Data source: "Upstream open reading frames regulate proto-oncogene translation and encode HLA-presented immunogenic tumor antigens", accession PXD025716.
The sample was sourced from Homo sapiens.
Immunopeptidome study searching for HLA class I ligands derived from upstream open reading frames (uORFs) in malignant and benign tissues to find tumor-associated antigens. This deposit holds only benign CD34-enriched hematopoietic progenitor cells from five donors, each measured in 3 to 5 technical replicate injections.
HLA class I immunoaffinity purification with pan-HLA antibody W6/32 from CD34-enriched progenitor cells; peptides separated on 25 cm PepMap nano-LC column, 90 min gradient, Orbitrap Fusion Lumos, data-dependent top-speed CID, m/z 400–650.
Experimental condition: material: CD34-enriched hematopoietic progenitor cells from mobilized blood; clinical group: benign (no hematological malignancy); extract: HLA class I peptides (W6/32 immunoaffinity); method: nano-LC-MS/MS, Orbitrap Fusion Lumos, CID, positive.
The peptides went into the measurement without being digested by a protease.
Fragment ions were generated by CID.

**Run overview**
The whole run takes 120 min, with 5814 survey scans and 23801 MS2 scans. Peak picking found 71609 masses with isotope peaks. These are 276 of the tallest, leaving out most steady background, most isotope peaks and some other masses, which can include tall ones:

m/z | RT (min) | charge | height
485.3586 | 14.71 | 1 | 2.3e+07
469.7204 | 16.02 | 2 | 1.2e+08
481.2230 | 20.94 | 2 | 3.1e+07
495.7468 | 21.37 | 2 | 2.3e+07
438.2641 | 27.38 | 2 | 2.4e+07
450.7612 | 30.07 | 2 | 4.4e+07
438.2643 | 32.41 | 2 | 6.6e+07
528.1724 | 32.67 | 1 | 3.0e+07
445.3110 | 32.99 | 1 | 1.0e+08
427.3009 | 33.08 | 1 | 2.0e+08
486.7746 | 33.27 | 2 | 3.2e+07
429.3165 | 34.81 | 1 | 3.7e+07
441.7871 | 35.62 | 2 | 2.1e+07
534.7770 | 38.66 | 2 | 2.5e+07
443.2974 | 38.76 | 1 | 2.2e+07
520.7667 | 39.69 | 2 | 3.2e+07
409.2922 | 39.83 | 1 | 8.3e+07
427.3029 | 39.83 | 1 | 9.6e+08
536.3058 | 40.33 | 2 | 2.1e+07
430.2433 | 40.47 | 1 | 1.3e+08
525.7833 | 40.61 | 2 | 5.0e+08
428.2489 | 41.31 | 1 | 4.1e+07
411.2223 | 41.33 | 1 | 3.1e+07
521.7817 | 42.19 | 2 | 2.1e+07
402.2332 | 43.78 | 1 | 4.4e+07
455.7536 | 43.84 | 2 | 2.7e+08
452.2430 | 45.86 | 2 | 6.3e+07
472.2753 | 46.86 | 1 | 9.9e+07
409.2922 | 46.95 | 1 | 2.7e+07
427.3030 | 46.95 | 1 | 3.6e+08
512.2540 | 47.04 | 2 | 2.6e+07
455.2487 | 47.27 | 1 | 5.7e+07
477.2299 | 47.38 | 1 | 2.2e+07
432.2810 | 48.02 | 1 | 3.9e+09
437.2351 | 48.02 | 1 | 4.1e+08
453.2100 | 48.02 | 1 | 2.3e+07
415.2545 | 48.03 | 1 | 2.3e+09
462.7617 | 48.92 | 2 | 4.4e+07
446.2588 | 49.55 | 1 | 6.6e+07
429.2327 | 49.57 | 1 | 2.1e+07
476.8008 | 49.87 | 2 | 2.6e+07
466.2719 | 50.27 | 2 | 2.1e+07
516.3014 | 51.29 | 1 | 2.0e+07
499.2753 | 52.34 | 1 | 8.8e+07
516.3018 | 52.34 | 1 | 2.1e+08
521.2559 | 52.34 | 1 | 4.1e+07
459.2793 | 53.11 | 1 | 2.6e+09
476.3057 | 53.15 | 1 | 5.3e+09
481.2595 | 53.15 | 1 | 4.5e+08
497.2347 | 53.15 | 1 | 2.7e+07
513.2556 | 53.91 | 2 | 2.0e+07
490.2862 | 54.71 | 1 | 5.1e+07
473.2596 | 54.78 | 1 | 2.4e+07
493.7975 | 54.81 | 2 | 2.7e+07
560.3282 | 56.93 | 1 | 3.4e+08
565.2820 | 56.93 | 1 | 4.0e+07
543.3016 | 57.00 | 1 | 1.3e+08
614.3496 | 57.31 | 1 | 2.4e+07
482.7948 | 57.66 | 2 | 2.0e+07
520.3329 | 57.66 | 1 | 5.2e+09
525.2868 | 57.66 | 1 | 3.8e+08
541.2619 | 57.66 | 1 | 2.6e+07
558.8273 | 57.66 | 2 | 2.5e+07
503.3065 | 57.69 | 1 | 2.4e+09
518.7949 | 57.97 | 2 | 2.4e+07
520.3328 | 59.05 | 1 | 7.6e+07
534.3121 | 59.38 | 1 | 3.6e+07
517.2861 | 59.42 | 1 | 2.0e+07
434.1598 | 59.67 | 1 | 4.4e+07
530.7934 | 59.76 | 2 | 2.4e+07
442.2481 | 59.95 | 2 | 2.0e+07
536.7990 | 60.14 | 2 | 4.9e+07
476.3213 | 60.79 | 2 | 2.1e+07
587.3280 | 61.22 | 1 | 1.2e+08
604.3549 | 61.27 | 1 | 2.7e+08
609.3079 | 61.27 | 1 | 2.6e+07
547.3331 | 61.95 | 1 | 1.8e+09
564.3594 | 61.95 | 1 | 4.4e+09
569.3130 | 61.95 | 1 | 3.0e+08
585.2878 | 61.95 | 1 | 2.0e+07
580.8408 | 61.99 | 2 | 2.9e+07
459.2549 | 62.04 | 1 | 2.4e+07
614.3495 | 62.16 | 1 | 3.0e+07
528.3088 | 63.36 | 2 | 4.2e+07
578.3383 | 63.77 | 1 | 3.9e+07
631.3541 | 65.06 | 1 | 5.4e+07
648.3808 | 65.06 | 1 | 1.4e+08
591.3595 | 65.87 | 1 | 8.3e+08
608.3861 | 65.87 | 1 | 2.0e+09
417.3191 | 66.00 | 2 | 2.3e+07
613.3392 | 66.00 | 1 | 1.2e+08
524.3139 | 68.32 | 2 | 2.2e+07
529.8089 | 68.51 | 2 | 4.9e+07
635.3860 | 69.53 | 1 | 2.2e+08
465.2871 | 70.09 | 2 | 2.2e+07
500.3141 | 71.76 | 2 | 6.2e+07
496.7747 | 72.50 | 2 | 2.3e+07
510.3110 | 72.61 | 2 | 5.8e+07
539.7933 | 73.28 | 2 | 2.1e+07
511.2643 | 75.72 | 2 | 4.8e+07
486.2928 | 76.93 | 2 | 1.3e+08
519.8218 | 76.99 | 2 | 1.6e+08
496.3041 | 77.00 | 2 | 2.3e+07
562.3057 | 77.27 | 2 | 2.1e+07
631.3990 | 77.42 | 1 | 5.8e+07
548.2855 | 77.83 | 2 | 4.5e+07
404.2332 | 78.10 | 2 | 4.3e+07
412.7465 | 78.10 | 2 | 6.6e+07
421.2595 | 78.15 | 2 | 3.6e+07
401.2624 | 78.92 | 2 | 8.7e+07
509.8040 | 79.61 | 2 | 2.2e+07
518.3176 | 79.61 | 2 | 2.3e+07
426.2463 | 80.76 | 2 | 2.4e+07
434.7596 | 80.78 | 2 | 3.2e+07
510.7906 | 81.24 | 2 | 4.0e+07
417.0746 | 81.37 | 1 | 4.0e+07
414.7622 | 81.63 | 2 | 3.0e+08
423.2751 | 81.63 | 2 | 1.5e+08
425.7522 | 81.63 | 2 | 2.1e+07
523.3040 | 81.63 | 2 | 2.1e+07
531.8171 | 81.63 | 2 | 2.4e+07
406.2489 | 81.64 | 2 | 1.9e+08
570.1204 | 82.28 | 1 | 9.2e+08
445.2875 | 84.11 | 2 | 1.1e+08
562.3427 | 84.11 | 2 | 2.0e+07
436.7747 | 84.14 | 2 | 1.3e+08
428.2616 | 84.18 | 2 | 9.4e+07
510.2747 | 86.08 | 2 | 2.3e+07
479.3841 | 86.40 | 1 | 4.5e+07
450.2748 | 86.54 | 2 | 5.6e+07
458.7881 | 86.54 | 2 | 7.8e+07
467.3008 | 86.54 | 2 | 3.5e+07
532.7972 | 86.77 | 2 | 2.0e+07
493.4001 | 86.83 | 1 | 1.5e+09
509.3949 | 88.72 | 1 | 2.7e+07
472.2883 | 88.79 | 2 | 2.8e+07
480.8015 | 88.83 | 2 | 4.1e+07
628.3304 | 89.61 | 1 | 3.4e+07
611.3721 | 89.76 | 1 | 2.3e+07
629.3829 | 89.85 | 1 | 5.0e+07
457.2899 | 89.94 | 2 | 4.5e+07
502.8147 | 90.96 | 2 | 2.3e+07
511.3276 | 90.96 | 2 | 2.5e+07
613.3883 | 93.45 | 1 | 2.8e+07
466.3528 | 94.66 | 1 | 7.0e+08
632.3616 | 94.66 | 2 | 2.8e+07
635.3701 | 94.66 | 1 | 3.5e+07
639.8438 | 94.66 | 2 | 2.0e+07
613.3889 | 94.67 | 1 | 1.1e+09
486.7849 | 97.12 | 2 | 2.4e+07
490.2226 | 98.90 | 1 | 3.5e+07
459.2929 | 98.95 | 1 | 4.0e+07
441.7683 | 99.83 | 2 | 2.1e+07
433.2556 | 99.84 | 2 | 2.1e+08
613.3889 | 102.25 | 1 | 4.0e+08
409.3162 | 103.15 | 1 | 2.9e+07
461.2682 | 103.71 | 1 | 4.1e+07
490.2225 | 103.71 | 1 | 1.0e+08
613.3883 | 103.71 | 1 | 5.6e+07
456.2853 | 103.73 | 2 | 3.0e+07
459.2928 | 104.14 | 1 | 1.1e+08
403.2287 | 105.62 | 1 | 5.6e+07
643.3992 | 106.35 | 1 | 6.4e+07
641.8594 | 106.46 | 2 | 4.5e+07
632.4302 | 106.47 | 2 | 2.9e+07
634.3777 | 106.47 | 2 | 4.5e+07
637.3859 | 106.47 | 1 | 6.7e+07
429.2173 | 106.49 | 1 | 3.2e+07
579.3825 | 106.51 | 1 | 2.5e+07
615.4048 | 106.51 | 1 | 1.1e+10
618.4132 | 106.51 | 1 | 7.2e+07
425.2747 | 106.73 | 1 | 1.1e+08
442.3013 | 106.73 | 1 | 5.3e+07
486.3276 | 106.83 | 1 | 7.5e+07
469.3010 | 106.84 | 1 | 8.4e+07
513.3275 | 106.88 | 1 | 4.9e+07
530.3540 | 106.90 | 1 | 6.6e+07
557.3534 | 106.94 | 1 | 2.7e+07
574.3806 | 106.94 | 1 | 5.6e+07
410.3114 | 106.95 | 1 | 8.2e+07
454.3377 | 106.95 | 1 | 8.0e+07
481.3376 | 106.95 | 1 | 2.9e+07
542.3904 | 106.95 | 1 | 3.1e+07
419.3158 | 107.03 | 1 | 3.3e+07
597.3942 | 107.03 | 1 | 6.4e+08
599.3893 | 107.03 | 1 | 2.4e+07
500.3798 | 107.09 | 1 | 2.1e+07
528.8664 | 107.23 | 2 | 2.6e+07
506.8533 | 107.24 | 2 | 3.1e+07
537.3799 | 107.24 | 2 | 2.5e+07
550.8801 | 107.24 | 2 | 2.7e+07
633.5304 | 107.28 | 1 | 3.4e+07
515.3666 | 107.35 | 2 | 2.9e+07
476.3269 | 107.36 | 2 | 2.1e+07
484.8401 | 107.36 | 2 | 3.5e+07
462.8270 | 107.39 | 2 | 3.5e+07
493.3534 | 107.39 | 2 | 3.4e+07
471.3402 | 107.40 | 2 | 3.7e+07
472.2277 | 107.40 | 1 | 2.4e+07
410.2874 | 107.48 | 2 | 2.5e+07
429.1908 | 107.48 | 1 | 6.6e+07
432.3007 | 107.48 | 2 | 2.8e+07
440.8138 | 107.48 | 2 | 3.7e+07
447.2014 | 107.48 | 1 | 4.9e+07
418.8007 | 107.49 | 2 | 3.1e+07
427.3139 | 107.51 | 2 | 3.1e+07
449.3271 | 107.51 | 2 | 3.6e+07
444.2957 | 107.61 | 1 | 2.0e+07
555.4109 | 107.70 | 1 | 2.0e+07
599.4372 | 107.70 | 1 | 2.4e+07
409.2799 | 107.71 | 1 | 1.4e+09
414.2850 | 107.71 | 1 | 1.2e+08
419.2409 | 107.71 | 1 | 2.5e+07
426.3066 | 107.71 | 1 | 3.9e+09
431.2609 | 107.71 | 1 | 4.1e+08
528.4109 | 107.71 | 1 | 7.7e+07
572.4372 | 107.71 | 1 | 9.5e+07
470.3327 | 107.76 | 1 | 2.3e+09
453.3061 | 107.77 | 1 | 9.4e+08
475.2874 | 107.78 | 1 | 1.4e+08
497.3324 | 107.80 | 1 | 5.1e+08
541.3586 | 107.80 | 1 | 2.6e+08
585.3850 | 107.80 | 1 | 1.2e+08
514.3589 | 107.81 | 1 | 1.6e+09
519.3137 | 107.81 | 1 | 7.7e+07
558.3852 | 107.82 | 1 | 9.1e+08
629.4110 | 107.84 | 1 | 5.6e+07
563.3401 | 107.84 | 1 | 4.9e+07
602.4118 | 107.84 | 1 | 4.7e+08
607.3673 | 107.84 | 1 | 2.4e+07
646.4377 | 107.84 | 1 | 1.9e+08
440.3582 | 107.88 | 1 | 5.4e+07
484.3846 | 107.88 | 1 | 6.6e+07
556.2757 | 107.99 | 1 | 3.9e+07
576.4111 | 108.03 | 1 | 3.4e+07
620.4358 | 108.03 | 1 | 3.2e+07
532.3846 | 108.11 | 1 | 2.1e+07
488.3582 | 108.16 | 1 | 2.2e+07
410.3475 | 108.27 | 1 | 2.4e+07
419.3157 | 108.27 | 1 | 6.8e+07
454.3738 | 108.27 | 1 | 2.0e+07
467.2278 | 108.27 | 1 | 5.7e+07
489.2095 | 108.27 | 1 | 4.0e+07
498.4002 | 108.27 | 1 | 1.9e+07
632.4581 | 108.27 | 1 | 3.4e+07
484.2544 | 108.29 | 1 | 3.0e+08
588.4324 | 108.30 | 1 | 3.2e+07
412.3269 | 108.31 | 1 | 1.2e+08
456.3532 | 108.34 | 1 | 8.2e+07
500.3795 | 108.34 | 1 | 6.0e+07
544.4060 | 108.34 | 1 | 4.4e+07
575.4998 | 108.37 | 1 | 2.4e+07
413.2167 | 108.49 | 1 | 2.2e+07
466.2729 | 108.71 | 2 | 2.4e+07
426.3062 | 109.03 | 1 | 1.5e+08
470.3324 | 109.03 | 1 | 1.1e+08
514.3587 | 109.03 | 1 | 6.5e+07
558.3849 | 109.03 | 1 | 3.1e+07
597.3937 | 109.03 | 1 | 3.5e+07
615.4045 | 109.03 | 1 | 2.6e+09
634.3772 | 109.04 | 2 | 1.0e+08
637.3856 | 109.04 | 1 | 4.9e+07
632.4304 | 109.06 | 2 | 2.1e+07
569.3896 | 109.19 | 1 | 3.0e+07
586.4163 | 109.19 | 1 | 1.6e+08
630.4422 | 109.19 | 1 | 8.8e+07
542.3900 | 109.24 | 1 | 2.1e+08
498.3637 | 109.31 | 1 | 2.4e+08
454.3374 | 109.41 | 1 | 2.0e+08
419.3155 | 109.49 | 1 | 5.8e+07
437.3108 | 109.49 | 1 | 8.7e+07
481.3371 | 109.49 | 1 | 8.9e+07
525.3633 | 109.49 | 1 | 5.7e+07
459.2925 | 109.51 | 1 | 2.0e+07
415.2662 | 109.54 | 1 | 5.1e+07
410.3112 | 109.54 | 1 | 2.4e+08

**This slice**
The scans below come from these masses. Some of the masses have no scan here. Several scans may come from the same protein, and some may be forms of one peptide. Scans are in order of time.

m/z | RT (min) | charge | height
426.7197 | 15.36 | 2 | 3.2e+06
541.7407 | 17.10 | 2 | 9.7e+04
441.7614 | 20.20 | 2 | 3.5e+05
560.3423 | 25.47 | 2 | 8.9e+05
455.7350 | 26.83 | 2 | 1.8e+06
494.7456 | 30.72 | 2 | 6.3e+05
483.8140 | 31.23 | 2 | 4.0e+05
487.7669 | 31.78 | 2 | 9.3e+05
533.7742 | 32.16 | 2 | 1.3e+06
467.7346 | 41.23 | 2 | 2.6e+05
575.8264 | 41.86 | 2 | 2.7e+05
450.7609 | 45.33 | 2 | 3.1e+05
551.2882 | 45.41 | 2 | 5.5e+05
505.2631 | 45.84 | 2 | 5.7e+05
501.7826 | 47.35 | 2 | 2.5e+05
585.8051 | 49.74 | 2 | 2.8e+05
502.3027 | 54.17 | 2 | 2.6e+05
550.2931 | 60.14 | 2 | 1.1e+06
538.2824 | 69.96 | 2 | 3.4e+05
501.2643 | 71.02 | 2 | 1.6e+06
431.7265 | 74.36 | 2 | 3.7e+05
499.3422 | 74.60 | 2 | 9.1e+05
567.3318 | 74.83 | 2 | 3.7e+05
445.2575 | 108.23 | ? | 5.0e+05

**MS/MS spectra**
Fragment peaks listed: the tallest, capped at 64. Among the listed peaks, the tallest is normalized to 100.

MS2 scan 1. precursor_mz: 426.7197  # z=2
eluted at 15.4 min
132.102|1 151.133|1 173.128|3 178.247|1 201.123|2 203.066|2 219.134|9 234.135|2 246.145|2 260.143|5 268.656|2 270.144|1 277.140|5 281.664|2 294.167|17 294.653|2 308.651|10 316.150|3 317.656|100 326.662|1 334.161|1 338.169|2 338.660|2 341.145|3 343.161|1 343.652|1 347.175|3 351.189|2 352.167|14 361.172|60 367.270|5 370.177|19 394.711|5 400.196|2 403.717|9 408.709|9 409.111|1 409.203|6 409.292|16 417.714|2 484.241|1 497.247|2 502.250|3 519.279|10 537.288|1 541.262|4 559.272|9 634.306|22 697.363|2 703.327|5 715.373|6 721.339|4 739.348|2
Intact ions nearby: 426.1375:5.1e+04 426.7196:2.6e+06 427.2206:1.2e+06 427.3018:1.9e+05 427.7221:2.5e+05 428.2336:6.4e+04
Assignments: {"132.102": "y1", "219.134": "y2", "334.161": "y3", "502.250": "y5", "559.272": "y6", "715.373": "y7", "294.167": "b2", "351.189": "b3", "519.279": "b5", "260.143": "b5^2", "634.306": "b6", "317.656": "b6^2", "721.339": "b7", "361.172": "b7^2", "201.123": "y2-18", "316.150": "y3-18", "484.241": "y5-18", "541.262": "y6-18", "697.363": "y7-18", "277.140": "b2-17", "308.651": "b6-18^2", "703.327": "b7-18", "352.167": "b7-18^2", "417.714": "precursor-18^2", "203.066": "internal-DS", "341.145": "internal-GPAD"}
Peptide: HRGPADSL
Chance of being right: 0.99
Protein: Interferon regulatory factor 2-binding protein 2 (IRF2BP2, Q7Z5L9)

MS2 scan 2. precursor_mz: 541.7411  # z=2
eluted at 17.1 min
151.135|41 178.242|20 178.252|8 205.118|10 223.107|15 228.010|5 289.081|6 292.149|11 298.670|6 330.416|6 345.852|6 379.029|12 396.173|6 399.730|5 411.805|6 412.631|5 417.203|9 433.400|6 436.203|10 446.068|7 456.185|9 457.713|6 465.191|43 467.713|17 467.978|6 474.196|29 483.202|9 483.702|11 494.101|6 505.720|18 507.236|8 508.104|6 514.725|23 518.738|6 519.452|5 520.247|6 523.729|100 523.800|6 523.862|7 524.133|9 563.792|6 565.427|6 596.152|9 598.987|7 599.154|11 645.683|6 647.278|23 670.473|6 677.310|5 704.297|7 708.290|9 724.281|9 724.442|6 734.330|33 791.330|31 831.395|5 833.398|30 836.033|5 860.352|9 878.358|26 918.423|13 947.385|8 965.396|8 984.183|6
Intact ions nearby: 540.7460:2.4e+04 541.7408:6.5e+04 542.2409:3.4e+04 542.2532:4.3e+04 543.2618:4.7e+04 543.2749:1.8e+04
Assignments: {"205.118": "y2", "292.149": "y3", "436.203": "y5", "507.236": "y6", "647.278": "b6", "704.297": "b7", "791.330": "b8", "396.173": "b8^2", "878.358": "b9", "965.396": "b10", "483.202": "b10^2", "677.310": "y8-18", "860.352": "b9-18", "947.385": "b10-18", "474.196": "b10-18^2", "483.702": "b10^2 M+1"}
Peptide: SHYSTAGSSSV
Chance of being right: 0.99
Protein: Exocyst complex component 4 (EXOC4, Q96A65)

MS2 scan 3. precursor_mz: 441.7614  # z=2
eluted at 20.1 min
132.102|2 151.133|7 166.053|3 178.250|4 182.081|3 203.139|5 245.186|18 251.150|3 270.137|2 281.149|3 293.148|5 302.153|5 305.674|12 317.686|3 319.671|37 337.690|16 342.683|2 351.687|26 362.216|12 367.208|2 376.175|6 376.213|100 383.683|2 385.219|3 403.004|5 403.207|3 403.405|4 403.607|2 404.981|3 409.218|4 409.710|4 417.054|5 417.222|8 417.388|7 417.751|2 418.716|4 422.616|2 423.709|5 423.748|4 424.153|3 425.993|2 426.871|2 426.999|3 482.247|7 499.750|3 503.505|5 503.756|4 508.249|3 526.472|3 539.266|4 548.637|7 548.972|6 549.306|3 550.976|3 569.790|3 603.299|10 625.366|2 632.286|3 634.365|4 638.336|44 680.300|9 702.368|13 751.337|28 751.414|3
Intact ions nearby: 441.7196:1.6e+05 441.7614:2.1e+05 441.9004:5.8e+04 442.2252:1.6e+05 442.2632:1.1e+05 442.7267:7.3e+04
Assignments: {"132.102": "y1", "245.186": "y2", "625.366": "y6", "482.247": "b4", "539.266": "b5", "270.137": "b5^2", "638.336": "b6", "319.671": "b6^2", "751.414": "b7", "376.213": "b7^2", "367.208": "b7-18^2"}
Peptide: TRSHGVLL
Chance of being right: 0.98
Protein: Zinc finger protein 3 (ZNF3, P17036)
Likely interfering peptide: IHQEGDAL/2 at m/z 441.72, with y2 203.139, b2 251.150, b4 508.249, y6 632.286, b6 680.300, b7 751.337

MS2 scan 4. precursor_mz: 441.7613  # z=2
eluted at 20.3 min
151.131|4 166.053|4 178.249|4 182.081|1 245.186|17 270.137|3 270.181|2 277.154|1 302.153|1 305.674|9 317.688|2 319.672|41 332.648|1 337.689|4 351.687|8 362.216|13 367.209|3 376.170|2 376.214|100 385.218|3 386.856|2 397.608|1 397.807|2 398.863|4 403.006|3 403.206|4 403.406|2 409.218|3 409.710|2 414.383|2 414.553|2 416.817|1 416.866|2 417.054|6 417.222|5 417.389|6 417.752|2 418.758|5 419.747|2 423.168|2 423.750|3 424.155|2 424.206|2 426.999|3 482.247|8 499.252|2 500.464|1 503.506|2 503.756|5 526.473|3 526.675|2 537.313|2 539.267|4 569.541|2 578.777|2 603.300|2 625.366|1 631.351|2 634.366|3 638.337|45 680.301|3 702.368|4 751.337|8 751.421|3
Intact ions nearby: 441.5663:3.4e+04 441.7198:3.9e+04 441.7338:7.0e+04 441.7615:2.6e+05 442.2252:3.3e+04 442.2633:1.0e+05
Same precursor as scan 3 and at about the same time. The peaks in common include that scan's b5, b5^2, b6, b6^2, b7, b7^2, y2 and y6.
Assignments: {"245.186": "y2", "625.366": "y6", "482.247": "b4", "539.267": "b5", "270.137": "b5^2", "638.337": "b6", "319.672": "b6^2", "751.421": "b7", "376.214": "b7^2", "367.209": "b7-18^2", "270.181": "internal-GVL"}
Peptide: TRSHGVLL
Chance of being right: 0.95
Protein: Zinc finger protein 3 (ZNF3, P17036)

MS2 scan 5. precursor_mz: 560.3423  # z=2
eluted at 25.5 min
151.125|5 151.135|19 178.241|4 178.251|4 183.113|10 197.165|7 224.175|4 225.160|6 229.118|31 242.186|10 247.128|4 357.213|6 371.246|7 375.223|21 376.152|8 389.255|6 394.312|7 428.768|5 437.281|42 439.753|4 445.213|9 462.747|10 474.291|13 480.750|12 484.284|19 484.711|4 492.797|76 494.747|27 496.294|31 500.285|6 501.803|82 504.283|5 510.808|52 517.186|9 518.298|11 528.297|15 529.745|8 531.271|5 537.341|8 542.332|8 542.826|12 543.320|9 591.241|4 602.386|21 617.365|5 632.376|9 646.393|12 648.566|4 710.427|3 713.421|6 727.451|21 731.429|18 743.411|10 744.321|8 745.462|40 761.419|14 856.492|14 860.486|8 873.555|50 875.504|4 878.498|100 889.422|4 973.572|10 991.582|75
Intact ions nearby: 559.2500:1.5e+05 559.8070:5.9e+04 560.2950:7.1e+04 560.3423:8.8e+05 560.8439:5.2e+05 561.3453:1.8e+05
Assignments: {"247.128": "y2", "375.223": "y3", "474.291": "y4", "602.386": "y5", "731.429": "y6", "878.498": "y7", "439.753": "y7^2", "991.582": "y8", "496.294": "y8^2", "242.186": "b2", "389.255": "b3", "518.298": "b4", "646.393": "b5", "745.462": "b6", "873.555": "b7", "437.281": "b7^2", "501.803": "b8^2", "229.118": "y2-18", "357.213": "y3-18", "713.421": "y6-18", "860.486": "y7-18", "973.572": "y8-18", "224.175": "b2-18", "225.160": "b2-17", "371.246": "b3-18", "500.285": "b4-18", "727.451": "b6-18", "428.768": "b7-17^2", "492.797": "b8-18^2", "504.283": "internal-FEKV"}
Peptide: KLFEKVKEV
Chance of being right: 0.99
Protein: Fatty acyl-CoA reductase 2 (FAR2, Q96K12)

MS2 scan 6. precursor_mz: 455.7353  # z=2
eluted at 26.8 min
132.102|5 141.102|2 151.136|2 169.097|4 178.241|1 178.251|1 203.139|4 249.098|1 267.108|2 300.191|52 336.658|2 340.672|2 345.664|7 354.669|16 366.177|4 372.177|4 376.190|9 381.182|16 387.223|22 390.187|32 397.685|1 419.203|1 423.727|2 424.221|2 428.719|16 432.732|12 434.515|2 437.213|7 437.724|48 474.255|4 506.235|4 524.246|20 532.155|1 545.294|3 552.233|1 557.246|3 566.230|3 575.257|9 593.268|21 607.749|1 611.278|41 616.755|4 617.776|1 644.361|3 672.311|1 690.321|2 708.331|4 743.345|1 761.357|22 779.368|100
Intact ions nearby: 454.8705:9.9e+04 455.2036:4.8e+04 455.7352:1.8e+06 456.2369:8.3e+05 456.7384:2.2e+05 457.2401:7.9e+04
Assignments: {"132.102": "y1", "203.139": "y2", "300.191": "y3", "387.223": "y4", "474.255": "y5", "545.294": "y6", "644.361": "y7", "267.108": "b2", "366.177": "b3", "437.213": "b4", "524.246": "b5", "611.278": "b6", "708.331": "b7", "354.669": "b7^2", "779.368": "b8", "390.187": "b8^2", "249.098": "b2-18", "419.203": "b4-18", "506.235": "b5-18", "593.268": "b6-18", "690.321": "b7-18", "345.664": "b7-18^2", "761.357": "b8-18", "381.182": "b8-18^2", "141.102": "internal-PA-28", "169.097": "internal-PA"}
Peptide: EHVASSPAL
Chance of being right: 0.99
Protein: Conserved oligomeric Golgi complex subunit 5 (COG5, Q9UP83)

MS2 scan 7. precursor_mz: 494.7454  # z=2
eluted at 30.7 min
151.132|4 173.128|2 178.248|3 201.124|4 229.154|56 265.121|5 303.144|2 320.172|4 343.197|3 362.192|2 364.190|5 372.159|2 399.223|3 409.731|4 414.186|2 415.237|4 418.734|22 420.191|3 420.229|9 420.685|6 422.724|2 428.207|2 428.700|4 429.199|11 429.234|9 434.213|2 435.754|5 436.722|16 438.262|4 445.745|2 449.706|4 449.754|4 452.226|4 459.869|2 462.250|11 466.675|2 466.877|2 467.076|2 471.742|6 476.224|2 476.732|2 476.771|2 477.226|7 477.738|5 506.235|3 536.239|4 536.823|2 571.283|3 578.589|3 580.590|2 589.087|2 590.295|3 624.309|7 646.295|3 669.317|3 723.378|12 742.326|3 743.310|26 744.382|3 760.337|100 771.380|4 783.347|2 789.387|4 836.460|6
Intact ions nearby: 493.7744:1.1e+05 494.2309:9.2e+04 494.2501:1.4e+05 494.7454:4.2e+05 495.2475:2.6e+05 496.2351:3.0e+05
Assignments: {"229.154": "y2", "343.197": "y3", "669.317": "y7", "320.172": "b2", "646.295": "b6", "760.337": "b7", "429.199": "b8^2", "303.144": "b2-17", "742.326": "b7-18", "743.310": "b7-17", "372.159": "b7-17^2", "420.191": "b8-18^2", "420.685": "b8-17^2"}
Peptide: YRDGPGNPL
Chance of being right: 0.99
Protein: Ubiquitin carboxyl-terminal hydrolase 7 (USP7, Q93009)

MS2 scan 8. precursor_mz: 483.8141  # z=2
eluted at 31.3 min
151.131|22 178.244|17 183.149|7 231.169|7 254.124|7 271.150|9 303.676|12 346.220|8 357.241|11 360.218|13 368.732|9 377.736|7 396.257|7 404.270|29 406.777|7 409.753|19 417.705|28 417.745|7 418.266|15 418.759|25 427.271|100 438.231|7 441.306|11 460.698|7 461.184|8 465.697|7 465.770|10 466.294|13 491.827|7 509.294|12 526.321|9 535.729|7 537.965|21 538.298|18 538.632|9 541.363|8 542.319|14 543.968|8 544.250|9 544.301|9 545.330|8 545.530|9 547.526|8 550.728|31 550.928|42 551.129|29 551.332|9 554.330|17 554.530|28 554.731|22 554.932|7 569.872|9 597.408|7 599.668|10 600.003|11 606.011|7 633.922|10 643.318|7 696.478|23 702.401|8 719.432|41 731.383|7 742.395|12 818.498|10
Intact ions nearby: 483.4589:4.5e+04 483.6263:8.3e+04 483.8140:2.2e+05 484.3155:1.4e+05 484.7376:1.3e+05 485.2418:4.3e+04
Assignments: {"231.169": "y2", "441.306": "y4", "597.408": "y5", "696.478": "y6", "271.150": "b2", "526.321": "b4", "368.732": "b6^2", "418.266": "b7^2", "254.124": "b2-17", "509.294": "b4-17", "303.676": "b5-17^2", "719.432": "b6-17", "360.218": "b6-17^2", "818.498": "b7-17", "409.753": "b7-17^2"}
Peptide: NRVRPLVL
Chance of being right: 0.99
Protein: Poly(A) RNA polymerase GLD2 (TENT2, Q6PIY7)

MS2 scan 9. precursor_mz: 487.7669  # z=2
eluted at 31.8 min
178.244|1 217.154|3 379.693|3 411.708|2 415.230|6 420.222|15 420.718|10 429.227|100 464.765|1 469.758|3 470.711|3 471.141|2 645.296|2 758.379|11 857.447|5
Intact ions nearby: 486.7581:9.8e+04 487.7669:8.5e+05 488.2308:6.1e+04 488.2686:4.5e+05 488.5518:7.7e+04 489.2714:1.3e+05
Assignments: {"217.154": "y2", "645.296": "b6", "758.379": "b7", "379.693": "b7^2", "857.447": "b8", "429.227": "b8^2", "420.222": "b8-18^2", "420.718": "b8-17^2"}
Peptide: GRSDTQLVV
Chance of being right: 0.90
Protein: Stalled ribosome sensor GCN1 (GCN1, Q92616)

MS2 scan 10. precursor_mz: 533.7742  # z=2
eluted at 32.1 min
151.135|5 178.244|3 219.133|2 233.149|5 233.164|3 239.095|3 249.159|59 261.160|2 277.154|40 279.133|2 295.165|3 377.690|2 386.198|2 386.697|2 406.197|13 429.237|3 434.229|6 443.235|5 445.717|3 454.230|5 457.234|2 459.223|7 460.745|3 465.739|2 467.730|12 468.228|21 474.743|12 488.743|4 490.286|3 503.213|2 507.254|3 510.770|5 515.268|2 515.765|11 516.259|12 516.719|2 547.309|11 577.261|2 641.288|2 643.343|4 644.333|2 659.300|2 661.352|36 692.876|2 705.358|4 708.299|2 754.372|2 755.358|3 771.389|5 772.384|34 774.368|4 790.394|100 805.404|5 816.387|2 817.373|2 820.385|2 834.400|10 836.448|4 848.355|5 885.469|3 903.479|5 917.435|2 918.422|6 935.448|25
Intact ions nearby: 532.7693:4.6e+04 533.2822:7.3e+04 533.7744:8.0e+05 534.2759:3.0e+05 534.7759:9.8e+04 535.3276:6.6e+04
Assignments: {"233.149": "y2", "490.286": "y4", "547.309": "y5", "661.352": "y6", "790.394": "y7", "903.479": "y8", "277.154": "b2", "406.197": "b3", "577.261": "b5", "705.358": "b6", "834.400": "b7", "935.448": "b8", "468.228": "b8^2", "643.343": "y6-18", "772.384": "y7-18", "386.697": "y7-18^2", "885.469": "y8-18", "443.235": "y8-18^2", "503.213": "b4-17", "816.387": "b7-18", "817.373": "b7-17", "917.435": "b8-18", "918.422": "b8-17", "459.223": "b8-18^2", "249.159": "a2"}
Peptide: YLENGKETL
Chance of being right: 0.99
Protein: HLA class I histocompatibility antigen, A alpha chain (HLA-A, P04439) (or a close relative)

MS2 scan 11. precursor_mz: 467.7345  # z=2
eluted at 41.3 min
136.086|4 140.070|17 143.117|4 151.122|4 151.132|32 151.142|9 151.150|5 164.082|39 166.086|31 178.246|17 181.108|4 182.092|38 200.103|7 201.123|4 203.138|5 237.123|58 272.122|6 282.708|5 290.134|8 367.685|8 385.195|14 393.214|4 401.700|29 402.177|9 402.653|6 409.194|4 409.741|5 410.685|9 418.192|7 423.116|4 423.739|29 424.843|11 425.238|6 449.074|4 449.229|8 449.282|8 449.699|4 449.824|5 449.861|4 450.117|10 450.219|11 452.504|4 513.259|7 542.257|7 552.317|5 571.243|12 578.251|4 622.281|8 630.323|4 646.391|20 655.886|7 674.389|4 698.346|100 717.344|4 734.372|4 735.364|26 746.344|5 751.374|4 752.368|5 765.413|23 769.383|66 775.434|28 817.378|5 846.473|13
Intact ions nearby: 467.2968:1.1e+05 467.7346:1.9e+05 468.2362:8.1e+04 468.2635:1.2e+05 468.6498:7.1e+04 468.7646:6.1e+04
Assignments: {"166.086": "y1", "237.123": "y2", "393.214": "y4", "542.257": "b5", "698.346": "b7", "769.383": "b8", "751.374": "b8-18"}
Peptide: TPSQQGVAF
Chance of being right: 0.85
Could also be: SSAAQPGVAF, 0.05
The fragments do not clearly separate these candidates.
Protein: SNW domain-containing protein 1 (SNW1, Q13573)

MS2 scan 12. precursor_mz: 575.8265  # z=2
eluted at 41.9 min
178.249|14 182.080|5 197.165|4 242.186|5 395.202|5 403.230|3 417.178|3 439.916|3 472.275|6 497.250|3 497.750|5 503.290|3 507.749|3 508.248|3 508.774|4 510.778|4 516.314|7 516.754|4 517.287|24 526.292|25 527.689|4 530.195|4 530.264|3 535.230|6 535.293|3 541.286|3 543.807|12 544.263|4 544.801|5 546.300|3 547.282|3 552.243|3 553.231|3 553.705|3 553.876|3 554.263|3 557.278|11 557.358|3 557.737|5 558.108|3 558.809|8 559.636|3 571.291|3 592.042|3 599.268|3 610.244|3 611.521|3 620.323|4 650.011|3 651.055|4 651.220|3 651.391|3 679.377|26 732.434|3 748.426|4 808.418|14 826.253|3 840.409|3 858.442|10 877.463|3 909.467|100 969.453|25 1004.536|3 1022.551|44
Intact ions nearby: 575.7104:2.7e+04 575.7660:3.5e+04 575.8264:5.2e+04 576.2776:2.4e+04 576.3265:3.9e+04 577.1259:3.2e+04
Assignments: {"403.230": "y3", "516.314": "y4", "679.377": "y5", "808.418": "y6", "909.467": "y7", "1022.551": "y8", "242.186": "b2", "472.275": "b4", "748.426": "b6", "877.463": "b7", "517.287": "b8^2", "1004.536": "y8-18", "508.774": "b8-17^2"}
Peptide: KITEYLERV
Chance of being right: 0.99
Protein: Calpain-7 (CAPN7, Q9Y6W3)

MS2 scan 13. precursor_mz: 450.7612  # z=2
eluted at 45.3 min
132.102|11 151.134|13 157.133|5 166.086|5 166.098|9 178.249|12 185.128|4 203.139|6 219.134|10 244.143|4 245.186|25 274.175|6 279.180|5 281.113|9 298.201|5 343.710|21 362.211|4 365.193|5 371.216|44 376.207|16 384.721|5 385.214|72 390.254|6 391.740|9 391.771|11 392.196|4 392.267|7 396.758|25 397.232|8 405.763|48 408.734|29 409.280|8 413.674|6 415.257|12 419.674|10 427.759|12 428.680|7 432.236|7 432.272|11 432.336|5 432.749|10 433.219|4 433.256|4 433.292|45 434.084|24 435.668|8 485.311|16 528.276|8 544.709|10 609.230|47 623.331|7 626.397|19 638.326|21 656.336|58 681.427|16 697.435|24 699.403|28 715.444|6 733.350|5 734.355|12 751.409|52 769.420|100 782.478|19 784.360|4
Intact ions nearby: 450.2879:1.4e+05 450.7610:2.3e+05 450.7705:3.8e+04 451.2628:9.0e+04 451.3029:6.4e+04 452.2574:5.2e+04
Assignments: -
Peptide: none found

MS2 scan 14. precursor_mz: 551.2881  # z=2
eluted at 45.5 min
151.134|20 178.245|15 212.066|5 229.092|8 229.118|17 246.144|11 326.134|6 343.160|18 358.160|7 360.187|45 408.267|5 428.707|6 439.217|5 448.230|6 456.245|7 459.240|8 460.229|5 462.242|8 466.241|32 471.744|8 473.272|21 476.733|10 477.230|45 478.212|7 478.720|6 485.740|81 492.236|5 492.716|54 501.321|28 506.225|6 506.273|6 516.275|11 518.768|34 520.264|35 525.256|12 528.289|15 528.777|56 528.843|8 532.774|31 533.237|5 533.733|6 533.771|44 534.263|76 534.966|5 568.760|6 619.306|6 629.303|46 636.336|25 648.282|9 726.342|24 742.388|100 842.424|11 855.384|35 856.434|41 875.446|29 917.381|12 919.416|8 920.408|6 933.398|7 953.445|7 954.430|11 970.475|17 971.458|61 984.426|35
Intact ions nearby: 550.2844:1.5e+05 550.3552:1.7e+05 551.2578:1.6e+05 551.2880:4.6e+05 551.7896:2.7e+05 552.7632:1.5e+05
Assignments: {"246.144": "y2", "360.187": "y3", "473.272": "y4", "636.336": "y5", "466.241": "b4", "629.303": "b5", "742.388": "b6", "856.434": "b7", "970.475": "b8", "485.740": "b8^2", "229.118": "y2-17", "343.160": "y3-17", "456.245": "y4-17", "619.306": "y5-17", "448.230": "b4-18", "953.445": "b8-17", "476.733": "b8-18^2", "477.230": "b8-17^2"}
Peptide: NHTIYINNL
Chance of being right: 0.99
Protein: U1 small nuclear ribonucleoprotein A (SNRPA, P09012)

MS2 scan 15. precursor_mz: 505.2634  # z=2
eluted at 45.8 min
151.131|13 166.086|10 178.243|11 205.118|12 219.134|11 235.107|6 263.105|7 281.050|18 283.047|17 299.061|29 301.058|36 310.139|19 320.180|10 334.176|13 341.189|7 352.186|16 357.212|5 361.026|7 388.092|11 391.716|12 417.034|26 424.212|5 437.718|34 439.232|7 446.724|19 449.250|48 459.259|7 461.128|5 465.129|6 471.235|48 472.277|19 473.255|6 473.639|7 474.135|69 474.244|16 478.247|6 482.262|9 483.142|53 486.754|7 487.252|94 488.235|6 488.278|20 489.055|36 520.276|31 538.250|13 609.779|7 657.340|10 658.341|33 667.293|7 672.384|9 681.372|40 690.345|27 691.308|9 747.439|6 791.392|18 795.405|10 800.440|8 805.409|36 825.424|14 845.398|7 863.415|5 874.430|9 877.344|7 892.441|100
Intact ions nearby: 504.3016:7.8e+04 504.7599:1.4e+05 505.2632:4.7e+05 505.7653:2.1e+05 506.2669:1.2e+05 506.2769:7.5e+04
Assignments: {"205.118": "y2", "352.186": "y3", "538.250": "y5", "667.293": "y6", "472.277": "b4", "658.341": "b6", "805.409": "b7", "892.441": "b8", "446.724": "b8^2", "334.176": "y3-18", "863.415": "y8-18", "874.430": "b8-18", "437.718": "b8-18^2"}
Peptide: KTLEGEFSV
Chance of being right: 0.99
Protein: Transcriptional repressor protein YY1 (YY1, P25490) (or a close relative)

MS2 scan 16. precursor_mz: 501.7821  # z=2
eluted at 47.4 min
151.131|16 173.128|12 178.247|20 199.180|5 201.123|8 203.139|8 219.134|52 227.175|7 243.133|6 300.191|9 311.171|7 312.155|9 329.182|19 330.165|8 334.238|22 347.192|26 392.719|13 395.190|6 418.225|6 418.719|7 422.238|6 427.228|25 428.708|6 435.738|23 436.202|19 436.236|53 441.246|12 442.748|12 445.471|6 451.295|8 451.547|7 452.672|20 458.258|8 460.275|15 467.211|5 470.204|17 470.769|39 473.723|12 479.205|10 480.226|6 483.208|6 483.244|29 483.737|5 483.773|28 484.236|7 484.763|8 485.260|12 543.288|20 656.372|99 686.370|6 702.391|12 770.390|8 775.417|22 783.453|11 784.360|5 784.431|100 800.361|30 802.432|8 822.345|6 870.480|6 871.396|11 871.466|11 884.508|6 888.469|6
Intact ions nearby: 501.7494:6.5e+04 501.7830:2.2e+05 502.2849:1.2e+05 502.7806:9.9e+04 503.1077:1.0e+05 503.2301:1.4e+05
Assignments: {"219.134": "y2", "347.192": "y3", "460.275": "y4", "775.417": "y7", "543.288": "b5", "656.372": "b6", "784.431": "b7", "392.719": "b7^2", "871.466": "b8", "436.236": "b8^2", "201.123": "y2-18", "329.182": "y3-18", "330.165": "y3-17", "427.228": "b8-18^2", "199.180": "internal-LI-28", "227.175": "internal-LI"}
Peptide: ARDSLIQSL
Chance of being right: 0.99
Protein: DNA repair protein RAD50 (RAD50, Q92878)

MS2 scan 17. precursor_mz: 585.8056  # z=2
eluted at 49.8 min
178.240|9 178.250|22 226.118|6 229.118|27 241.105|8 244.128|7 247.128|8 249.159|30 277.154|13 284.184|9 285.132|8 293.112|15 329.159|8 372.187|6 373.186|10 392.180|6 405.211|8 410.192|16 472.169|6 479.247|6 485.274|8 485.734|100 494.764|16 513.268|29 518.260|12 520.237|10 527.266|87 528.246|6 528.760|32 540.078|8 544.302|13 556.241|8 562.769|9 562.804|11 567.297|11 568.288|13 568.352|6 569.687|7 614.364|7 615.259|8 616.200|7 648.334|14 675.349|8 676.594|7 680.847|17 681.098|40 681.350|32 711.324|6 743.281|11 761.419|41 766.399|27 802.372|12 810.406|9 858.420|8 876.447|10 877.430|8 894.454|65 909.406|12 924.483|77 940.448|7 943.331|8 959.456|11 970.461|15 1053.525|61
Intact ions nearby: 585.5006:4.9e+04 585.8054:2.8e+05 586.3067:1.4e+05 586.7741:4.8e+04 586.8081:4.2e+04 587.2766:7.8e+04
Assignments: {"247.128": "y2", "410.192": "y3", "766.399": "y6", "894.454": "y7", "277.154": "b2", "405.211": "b3", "520.237": "b4", "648.334": "b5", "761.419": "b6", "924.483": "b7", "1053.525": "b8", "527.266": "b8^2", "229.118": "y2-18", "392.180": "y3-18", "876.447": "y7-18", "877.430": "y7-17", "518.260": "b8-18^2", "249.159": "a2", "244.128": "internal-DK", "293.112": "internal-YE", "372.187": "internal-QDK", "485.274": "internal-LQDK"}
Peptide: YLQDKIYEV
Chance of being right: 0.99
Protein: Chromodomain Y-like protein 2 (CDYL2, Q8N8U2)

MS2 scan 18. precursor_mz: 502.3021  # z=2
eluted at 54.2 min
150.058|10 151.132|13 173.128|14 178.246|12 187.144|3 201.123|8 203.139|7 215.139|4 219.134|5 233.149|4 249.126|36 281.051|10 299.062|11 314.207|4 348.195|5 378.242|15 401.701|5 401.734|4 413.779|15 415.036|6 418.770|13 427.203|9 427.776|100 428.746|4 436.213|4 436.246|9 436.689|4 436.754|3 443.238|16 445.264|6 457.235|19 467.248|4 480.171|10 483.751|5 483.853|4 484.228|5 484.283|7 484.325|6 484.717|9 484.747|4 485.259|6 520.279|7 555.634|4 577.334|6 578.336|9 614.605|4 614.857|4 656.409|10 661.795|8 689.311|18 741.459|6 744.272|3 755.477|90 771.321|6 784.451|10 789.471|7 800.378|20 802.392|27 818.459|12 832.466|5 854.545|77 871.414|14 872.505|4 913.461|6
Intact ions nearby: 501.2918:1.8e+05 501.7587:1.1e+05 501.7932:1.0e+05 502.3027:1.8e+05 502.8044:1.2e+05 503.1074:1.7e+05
Assignments: {"150.058": "y1", "249.126": "y2", "348.195": "y3", "520.279": "y5", "484.325": "b4", "656.409": "b6", "755.477": "b7", "378.242": "b7^2", "854.545": "b8", "427.776": "b8^2", "418.770": "b8-18^2", "187.144": "internal-IT-28", "215.139": "internal-IT"}
Peptide: TRLITAVVM
Chance of being right: 0.99
Protein: Protein transport protein Sec31A (SEC31A, O94979)

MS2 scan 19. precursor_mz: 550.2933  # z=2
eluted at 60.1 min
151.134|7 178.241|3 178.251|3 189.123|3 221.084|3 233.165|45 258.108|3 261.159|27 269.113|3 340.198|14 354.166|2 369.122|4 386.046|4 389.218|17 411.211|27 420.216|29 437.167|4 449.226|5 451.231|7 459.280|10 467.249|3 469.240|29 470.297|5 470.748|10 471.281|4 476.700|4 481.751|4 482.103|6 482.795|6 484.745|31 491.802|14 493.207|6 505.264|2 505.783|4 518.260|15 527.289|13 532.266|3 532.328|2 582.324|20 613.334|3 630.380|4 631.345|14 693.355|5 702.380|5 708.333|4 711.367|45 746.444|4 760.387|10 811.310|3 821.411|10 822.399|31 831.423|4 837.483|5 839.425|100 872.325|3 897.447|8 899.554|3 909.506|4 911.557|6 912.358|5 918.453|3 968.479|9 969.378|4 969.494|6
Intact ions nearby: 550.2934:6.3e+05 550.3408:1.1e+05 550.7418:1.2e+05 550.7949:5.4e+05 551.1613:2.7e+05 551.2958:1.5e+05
Assignments: {"340.198": "y3", "469.240": "y4", "582.324": "y5", "711.367": "y6", "839.425": "y7", "420.216": "y7^2", "261.159": "b2", "389.218": "b3", "518.260": "b4", "631.345": "b5", "760.387": "b6", "897.447": "b7", "449.226": "b7^2", "968.479": "b8", "484.745": "b8^2", "451.231": "y4-18", "693.355": "y6-18", "821.411": "y7-18", "822.399": "y7-17", "411.211": "y7-18^2", "613.334": "b5-18", "233.165": "a2", "258.108": "internal-QE"}
Peptide: FIQEIEHAL
Chance of being right: 0.99
Protein: Exocyst complex component 4 (EXOC4, Q96A65)

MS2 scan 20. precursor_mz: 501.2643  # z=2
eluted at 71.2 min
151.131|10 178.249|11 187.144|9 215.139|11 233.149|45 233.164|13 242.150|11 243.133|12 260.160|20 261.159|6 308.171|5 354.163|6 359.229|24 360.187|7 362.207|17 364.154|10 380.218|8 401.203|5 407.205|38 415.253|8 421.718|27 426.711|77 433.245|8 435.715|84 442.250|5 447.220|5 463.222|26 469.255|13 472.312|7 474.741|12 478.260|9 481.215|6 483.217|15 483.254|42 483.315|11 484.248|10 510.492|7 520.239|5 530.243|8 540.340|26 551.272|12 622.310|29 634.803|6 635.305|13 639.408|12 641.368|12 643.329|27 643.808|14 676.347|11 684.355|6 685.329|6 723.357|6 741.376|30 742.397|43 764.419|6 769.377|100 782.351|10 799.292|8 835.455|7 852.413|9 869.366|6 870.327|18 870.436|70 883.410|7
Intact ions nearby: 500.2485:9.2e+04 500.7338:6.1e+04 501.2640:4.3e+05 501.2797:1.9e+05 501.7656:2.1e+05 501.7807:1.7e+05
Assignments: {"233.149": "y2", "380.218": "y3", "308.171": "b3", "551.272": "b5", "622.310": "b6", "769.377": "b7", "435.715": "b8^2", "215.139": "y2-18", "362.207": "y3-18", "433.245": "y4-18", "676.347": "y6-18", "407.205": "y7-18^2", "852.413": "b8-18", "426.711": "b8-18^2"}
Peptide: GLHGWAFTL
Chance of being right: 0.99
Protein: Elongation factor 2 (EEF2, P13639)
Likely interfering peptide: ALSEELVQL/2 at m/z 501.28, with y2 260.160, y3 359.229, b4 401.203, y4 472.312, b5 530.243, b6 643.329, b7 742.397

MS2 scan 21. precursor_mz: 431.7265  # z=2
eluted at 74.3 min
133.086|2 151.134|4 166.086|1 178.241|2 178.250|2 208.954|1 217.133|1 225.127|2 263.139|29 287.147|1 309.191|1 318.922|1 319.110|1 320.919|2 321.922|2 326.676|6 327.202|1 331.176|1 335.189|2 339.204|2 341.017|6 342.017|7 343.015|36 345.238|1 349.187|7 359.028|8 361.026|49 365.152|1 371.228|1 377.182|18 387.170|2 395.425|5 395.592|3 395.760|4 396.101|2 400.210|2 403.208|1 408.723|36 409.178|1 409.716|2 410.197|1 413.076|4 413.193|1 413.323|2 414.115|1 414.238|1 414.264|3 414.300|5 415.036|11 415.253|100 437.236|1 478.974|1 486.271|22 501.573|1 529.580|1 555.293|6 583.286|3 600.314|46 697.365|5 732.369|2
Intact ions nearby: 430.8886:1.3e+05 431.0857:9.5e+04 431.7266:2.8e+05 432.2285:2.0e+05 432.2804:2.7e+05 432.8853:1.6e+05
Assignments: {"166.086": "y1", "263.139": "y2", "377.182": "y3", "486.271": "b5", "600.314": "b6", "697.365": "b7", "583.286": "b6-17", "217.133": "a2"}
Peptide: PFGALNPF
Chance of being right: 0.35
Could also be: FPLGANPF, 0.20; none of these, 0.45
The fragments do not clearly separate these candidates.

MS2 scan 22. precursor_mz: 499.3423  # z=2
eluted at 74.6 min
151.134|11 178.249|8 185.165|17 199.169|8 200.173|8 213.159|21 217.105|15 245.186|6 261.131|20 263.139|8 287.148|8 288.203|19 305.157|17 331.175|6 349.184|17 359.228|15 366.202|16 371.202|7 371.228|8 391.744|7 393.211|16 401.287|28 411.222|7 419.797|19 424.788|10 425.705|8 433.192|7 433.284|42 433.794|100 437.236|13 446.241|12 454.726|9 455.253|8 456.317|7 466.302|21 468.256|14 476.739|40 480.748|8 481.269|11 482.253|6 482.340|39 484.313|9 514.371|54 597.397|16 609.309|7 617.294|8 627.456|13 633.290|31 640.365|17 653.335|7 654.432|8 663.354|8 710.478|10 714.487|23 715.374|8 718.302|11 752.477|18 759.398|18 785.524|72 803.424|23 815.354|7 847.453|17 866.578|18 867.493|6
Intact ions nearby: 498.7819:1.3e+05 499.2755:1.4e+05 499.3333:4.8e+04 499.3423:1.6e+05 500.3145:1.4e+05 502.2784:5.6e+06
Assignments: {"288.203": "y2", "401.287": "y3", "514.371": "y4", "627.456": "y5", "714.487": "y6", "785.524": "y7", "213.159": "b2", "371.228": "b4", "484.313": "b5", "597.397": "b6", "710.478": "b7", "866.578": "b8", "433.794": "b8^2", "466.302": "b5-18", "424.788": "b8-18^2", "185.165": "a2", "456.317": "a5"}
Peptide: VLASLIIRL
Chance of being right: 0.99
Protein: DNA repair protein RAD50 (RAD50, Q92878)

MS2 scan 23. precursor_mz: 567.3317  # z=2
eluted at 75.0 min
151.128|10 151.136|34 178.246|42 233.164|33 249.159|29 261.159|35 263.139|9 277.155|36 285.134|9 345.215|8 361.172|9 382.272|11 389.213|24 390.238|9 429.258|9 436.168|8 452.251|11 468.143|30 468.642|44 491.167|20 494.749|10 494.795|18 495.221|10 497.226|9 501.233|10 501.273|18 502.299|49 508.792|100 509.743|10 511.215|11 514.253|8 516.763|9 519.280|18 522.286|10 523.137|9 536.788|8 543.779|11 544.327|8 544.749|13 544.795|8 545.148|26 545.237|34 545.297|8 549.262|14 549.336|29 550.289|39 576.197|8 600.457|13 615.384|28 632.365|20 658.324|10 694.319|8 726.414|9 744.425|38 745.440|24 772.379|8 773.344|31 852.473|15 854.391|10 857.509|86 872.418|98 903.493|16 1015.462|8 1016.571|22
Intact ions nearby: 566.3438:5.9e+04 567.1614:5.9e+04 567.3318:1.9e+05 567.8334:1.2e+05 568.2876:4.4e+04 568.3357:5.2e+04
Assignments: {"389.213": "y3", "502.299": "y4", "615.384": "y5", "744.425": "y6", "857.509": "y7", "429.258": "y7^2", "277.155": "b2", "390.238": "b3", "519.280": "b4", "632.365": "b5", "1016.571": "b8", "508.792": "b8^2", "726.414": "y6-18", "501.273": "b4-18", "249.159": "a2"}
Peptide: YLIELIDRV
Chance of being right: 0.98
Protein: Disintegrin and metalloproteinase domain-containing protein 17 (ADAM17, P78536)

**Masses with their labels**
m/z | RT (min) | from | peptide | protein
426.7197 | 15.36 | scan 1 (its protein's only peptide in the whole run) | HRGPADSL | IRF2BP2 (rests on one peptide)
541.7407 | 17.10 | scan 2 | SHYSTAGSSSV | EXOC4
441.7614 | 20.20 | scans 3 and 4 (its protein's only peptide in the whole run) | TRSHGVLL | ZNF3 (rests on one peptide)
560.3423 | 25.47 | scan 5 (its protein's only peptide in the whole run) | KLFEKVKEV | FAR2 (rests on one peptide)
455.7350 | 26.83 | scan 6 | EHVASSPAL | COG5
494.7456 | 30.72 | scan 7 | YRDGPGNPL | USP7
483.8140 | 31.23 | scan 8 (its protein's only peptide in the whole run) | NRVRPLVL | TENT2 (rests on one peptide)
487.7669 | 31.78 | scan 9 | GRSDTQLVV | GCN1
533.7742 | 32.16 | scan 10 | YLENGKETL | HLA-A (or a close relative)
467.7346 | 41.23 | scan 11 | TPSQQGVAF | SNW1
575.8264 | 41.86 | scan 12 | KITEYLERV | CAPN7
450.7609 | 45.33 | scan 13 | not assigned | -
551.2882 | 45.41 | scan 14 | NHTIYINNL | SNRPA
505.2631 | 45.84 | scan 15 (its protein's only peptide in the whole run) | KTLEGEFSV | YY1 (or a close relative) (rests on one peptide)
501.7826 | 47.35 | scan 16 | ARDSLIQSL | RAD50
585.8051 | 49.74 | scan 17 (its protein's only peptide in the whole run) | YLQDKIYEV | CDYL2 (rests on one peptide)
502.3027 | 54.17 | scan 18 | TRLITAVVM | SEC31A
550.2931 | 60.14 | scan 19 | FIQEIEHAL | EXOC4
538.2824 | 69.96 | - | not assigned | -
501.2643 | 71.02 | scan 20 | GLHGWAFTL | EEF2
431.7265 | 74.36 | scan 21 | PFGALNPF (only a guess) | -
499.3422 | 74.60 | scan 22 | VLASLIIRL | RAD50
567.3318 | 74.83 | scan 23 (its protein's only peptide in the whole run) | YLIELIDRV | ADAM17 (rests on one peptide)
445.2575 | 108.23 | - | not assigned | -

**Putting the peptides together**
- Scans 2 and 19: 2 peptides of Exocyst complex component 4 (EXOC4, Q96A65). These scans cover residues 245-255 and 506-514 of its 974 residues.
- Scans 16 and 22: 2 peptides of DNA repair protein RAD50 (RAD50, Q92878). These scans cover residues 366-374 and 1207-1215 of its 1312 residues.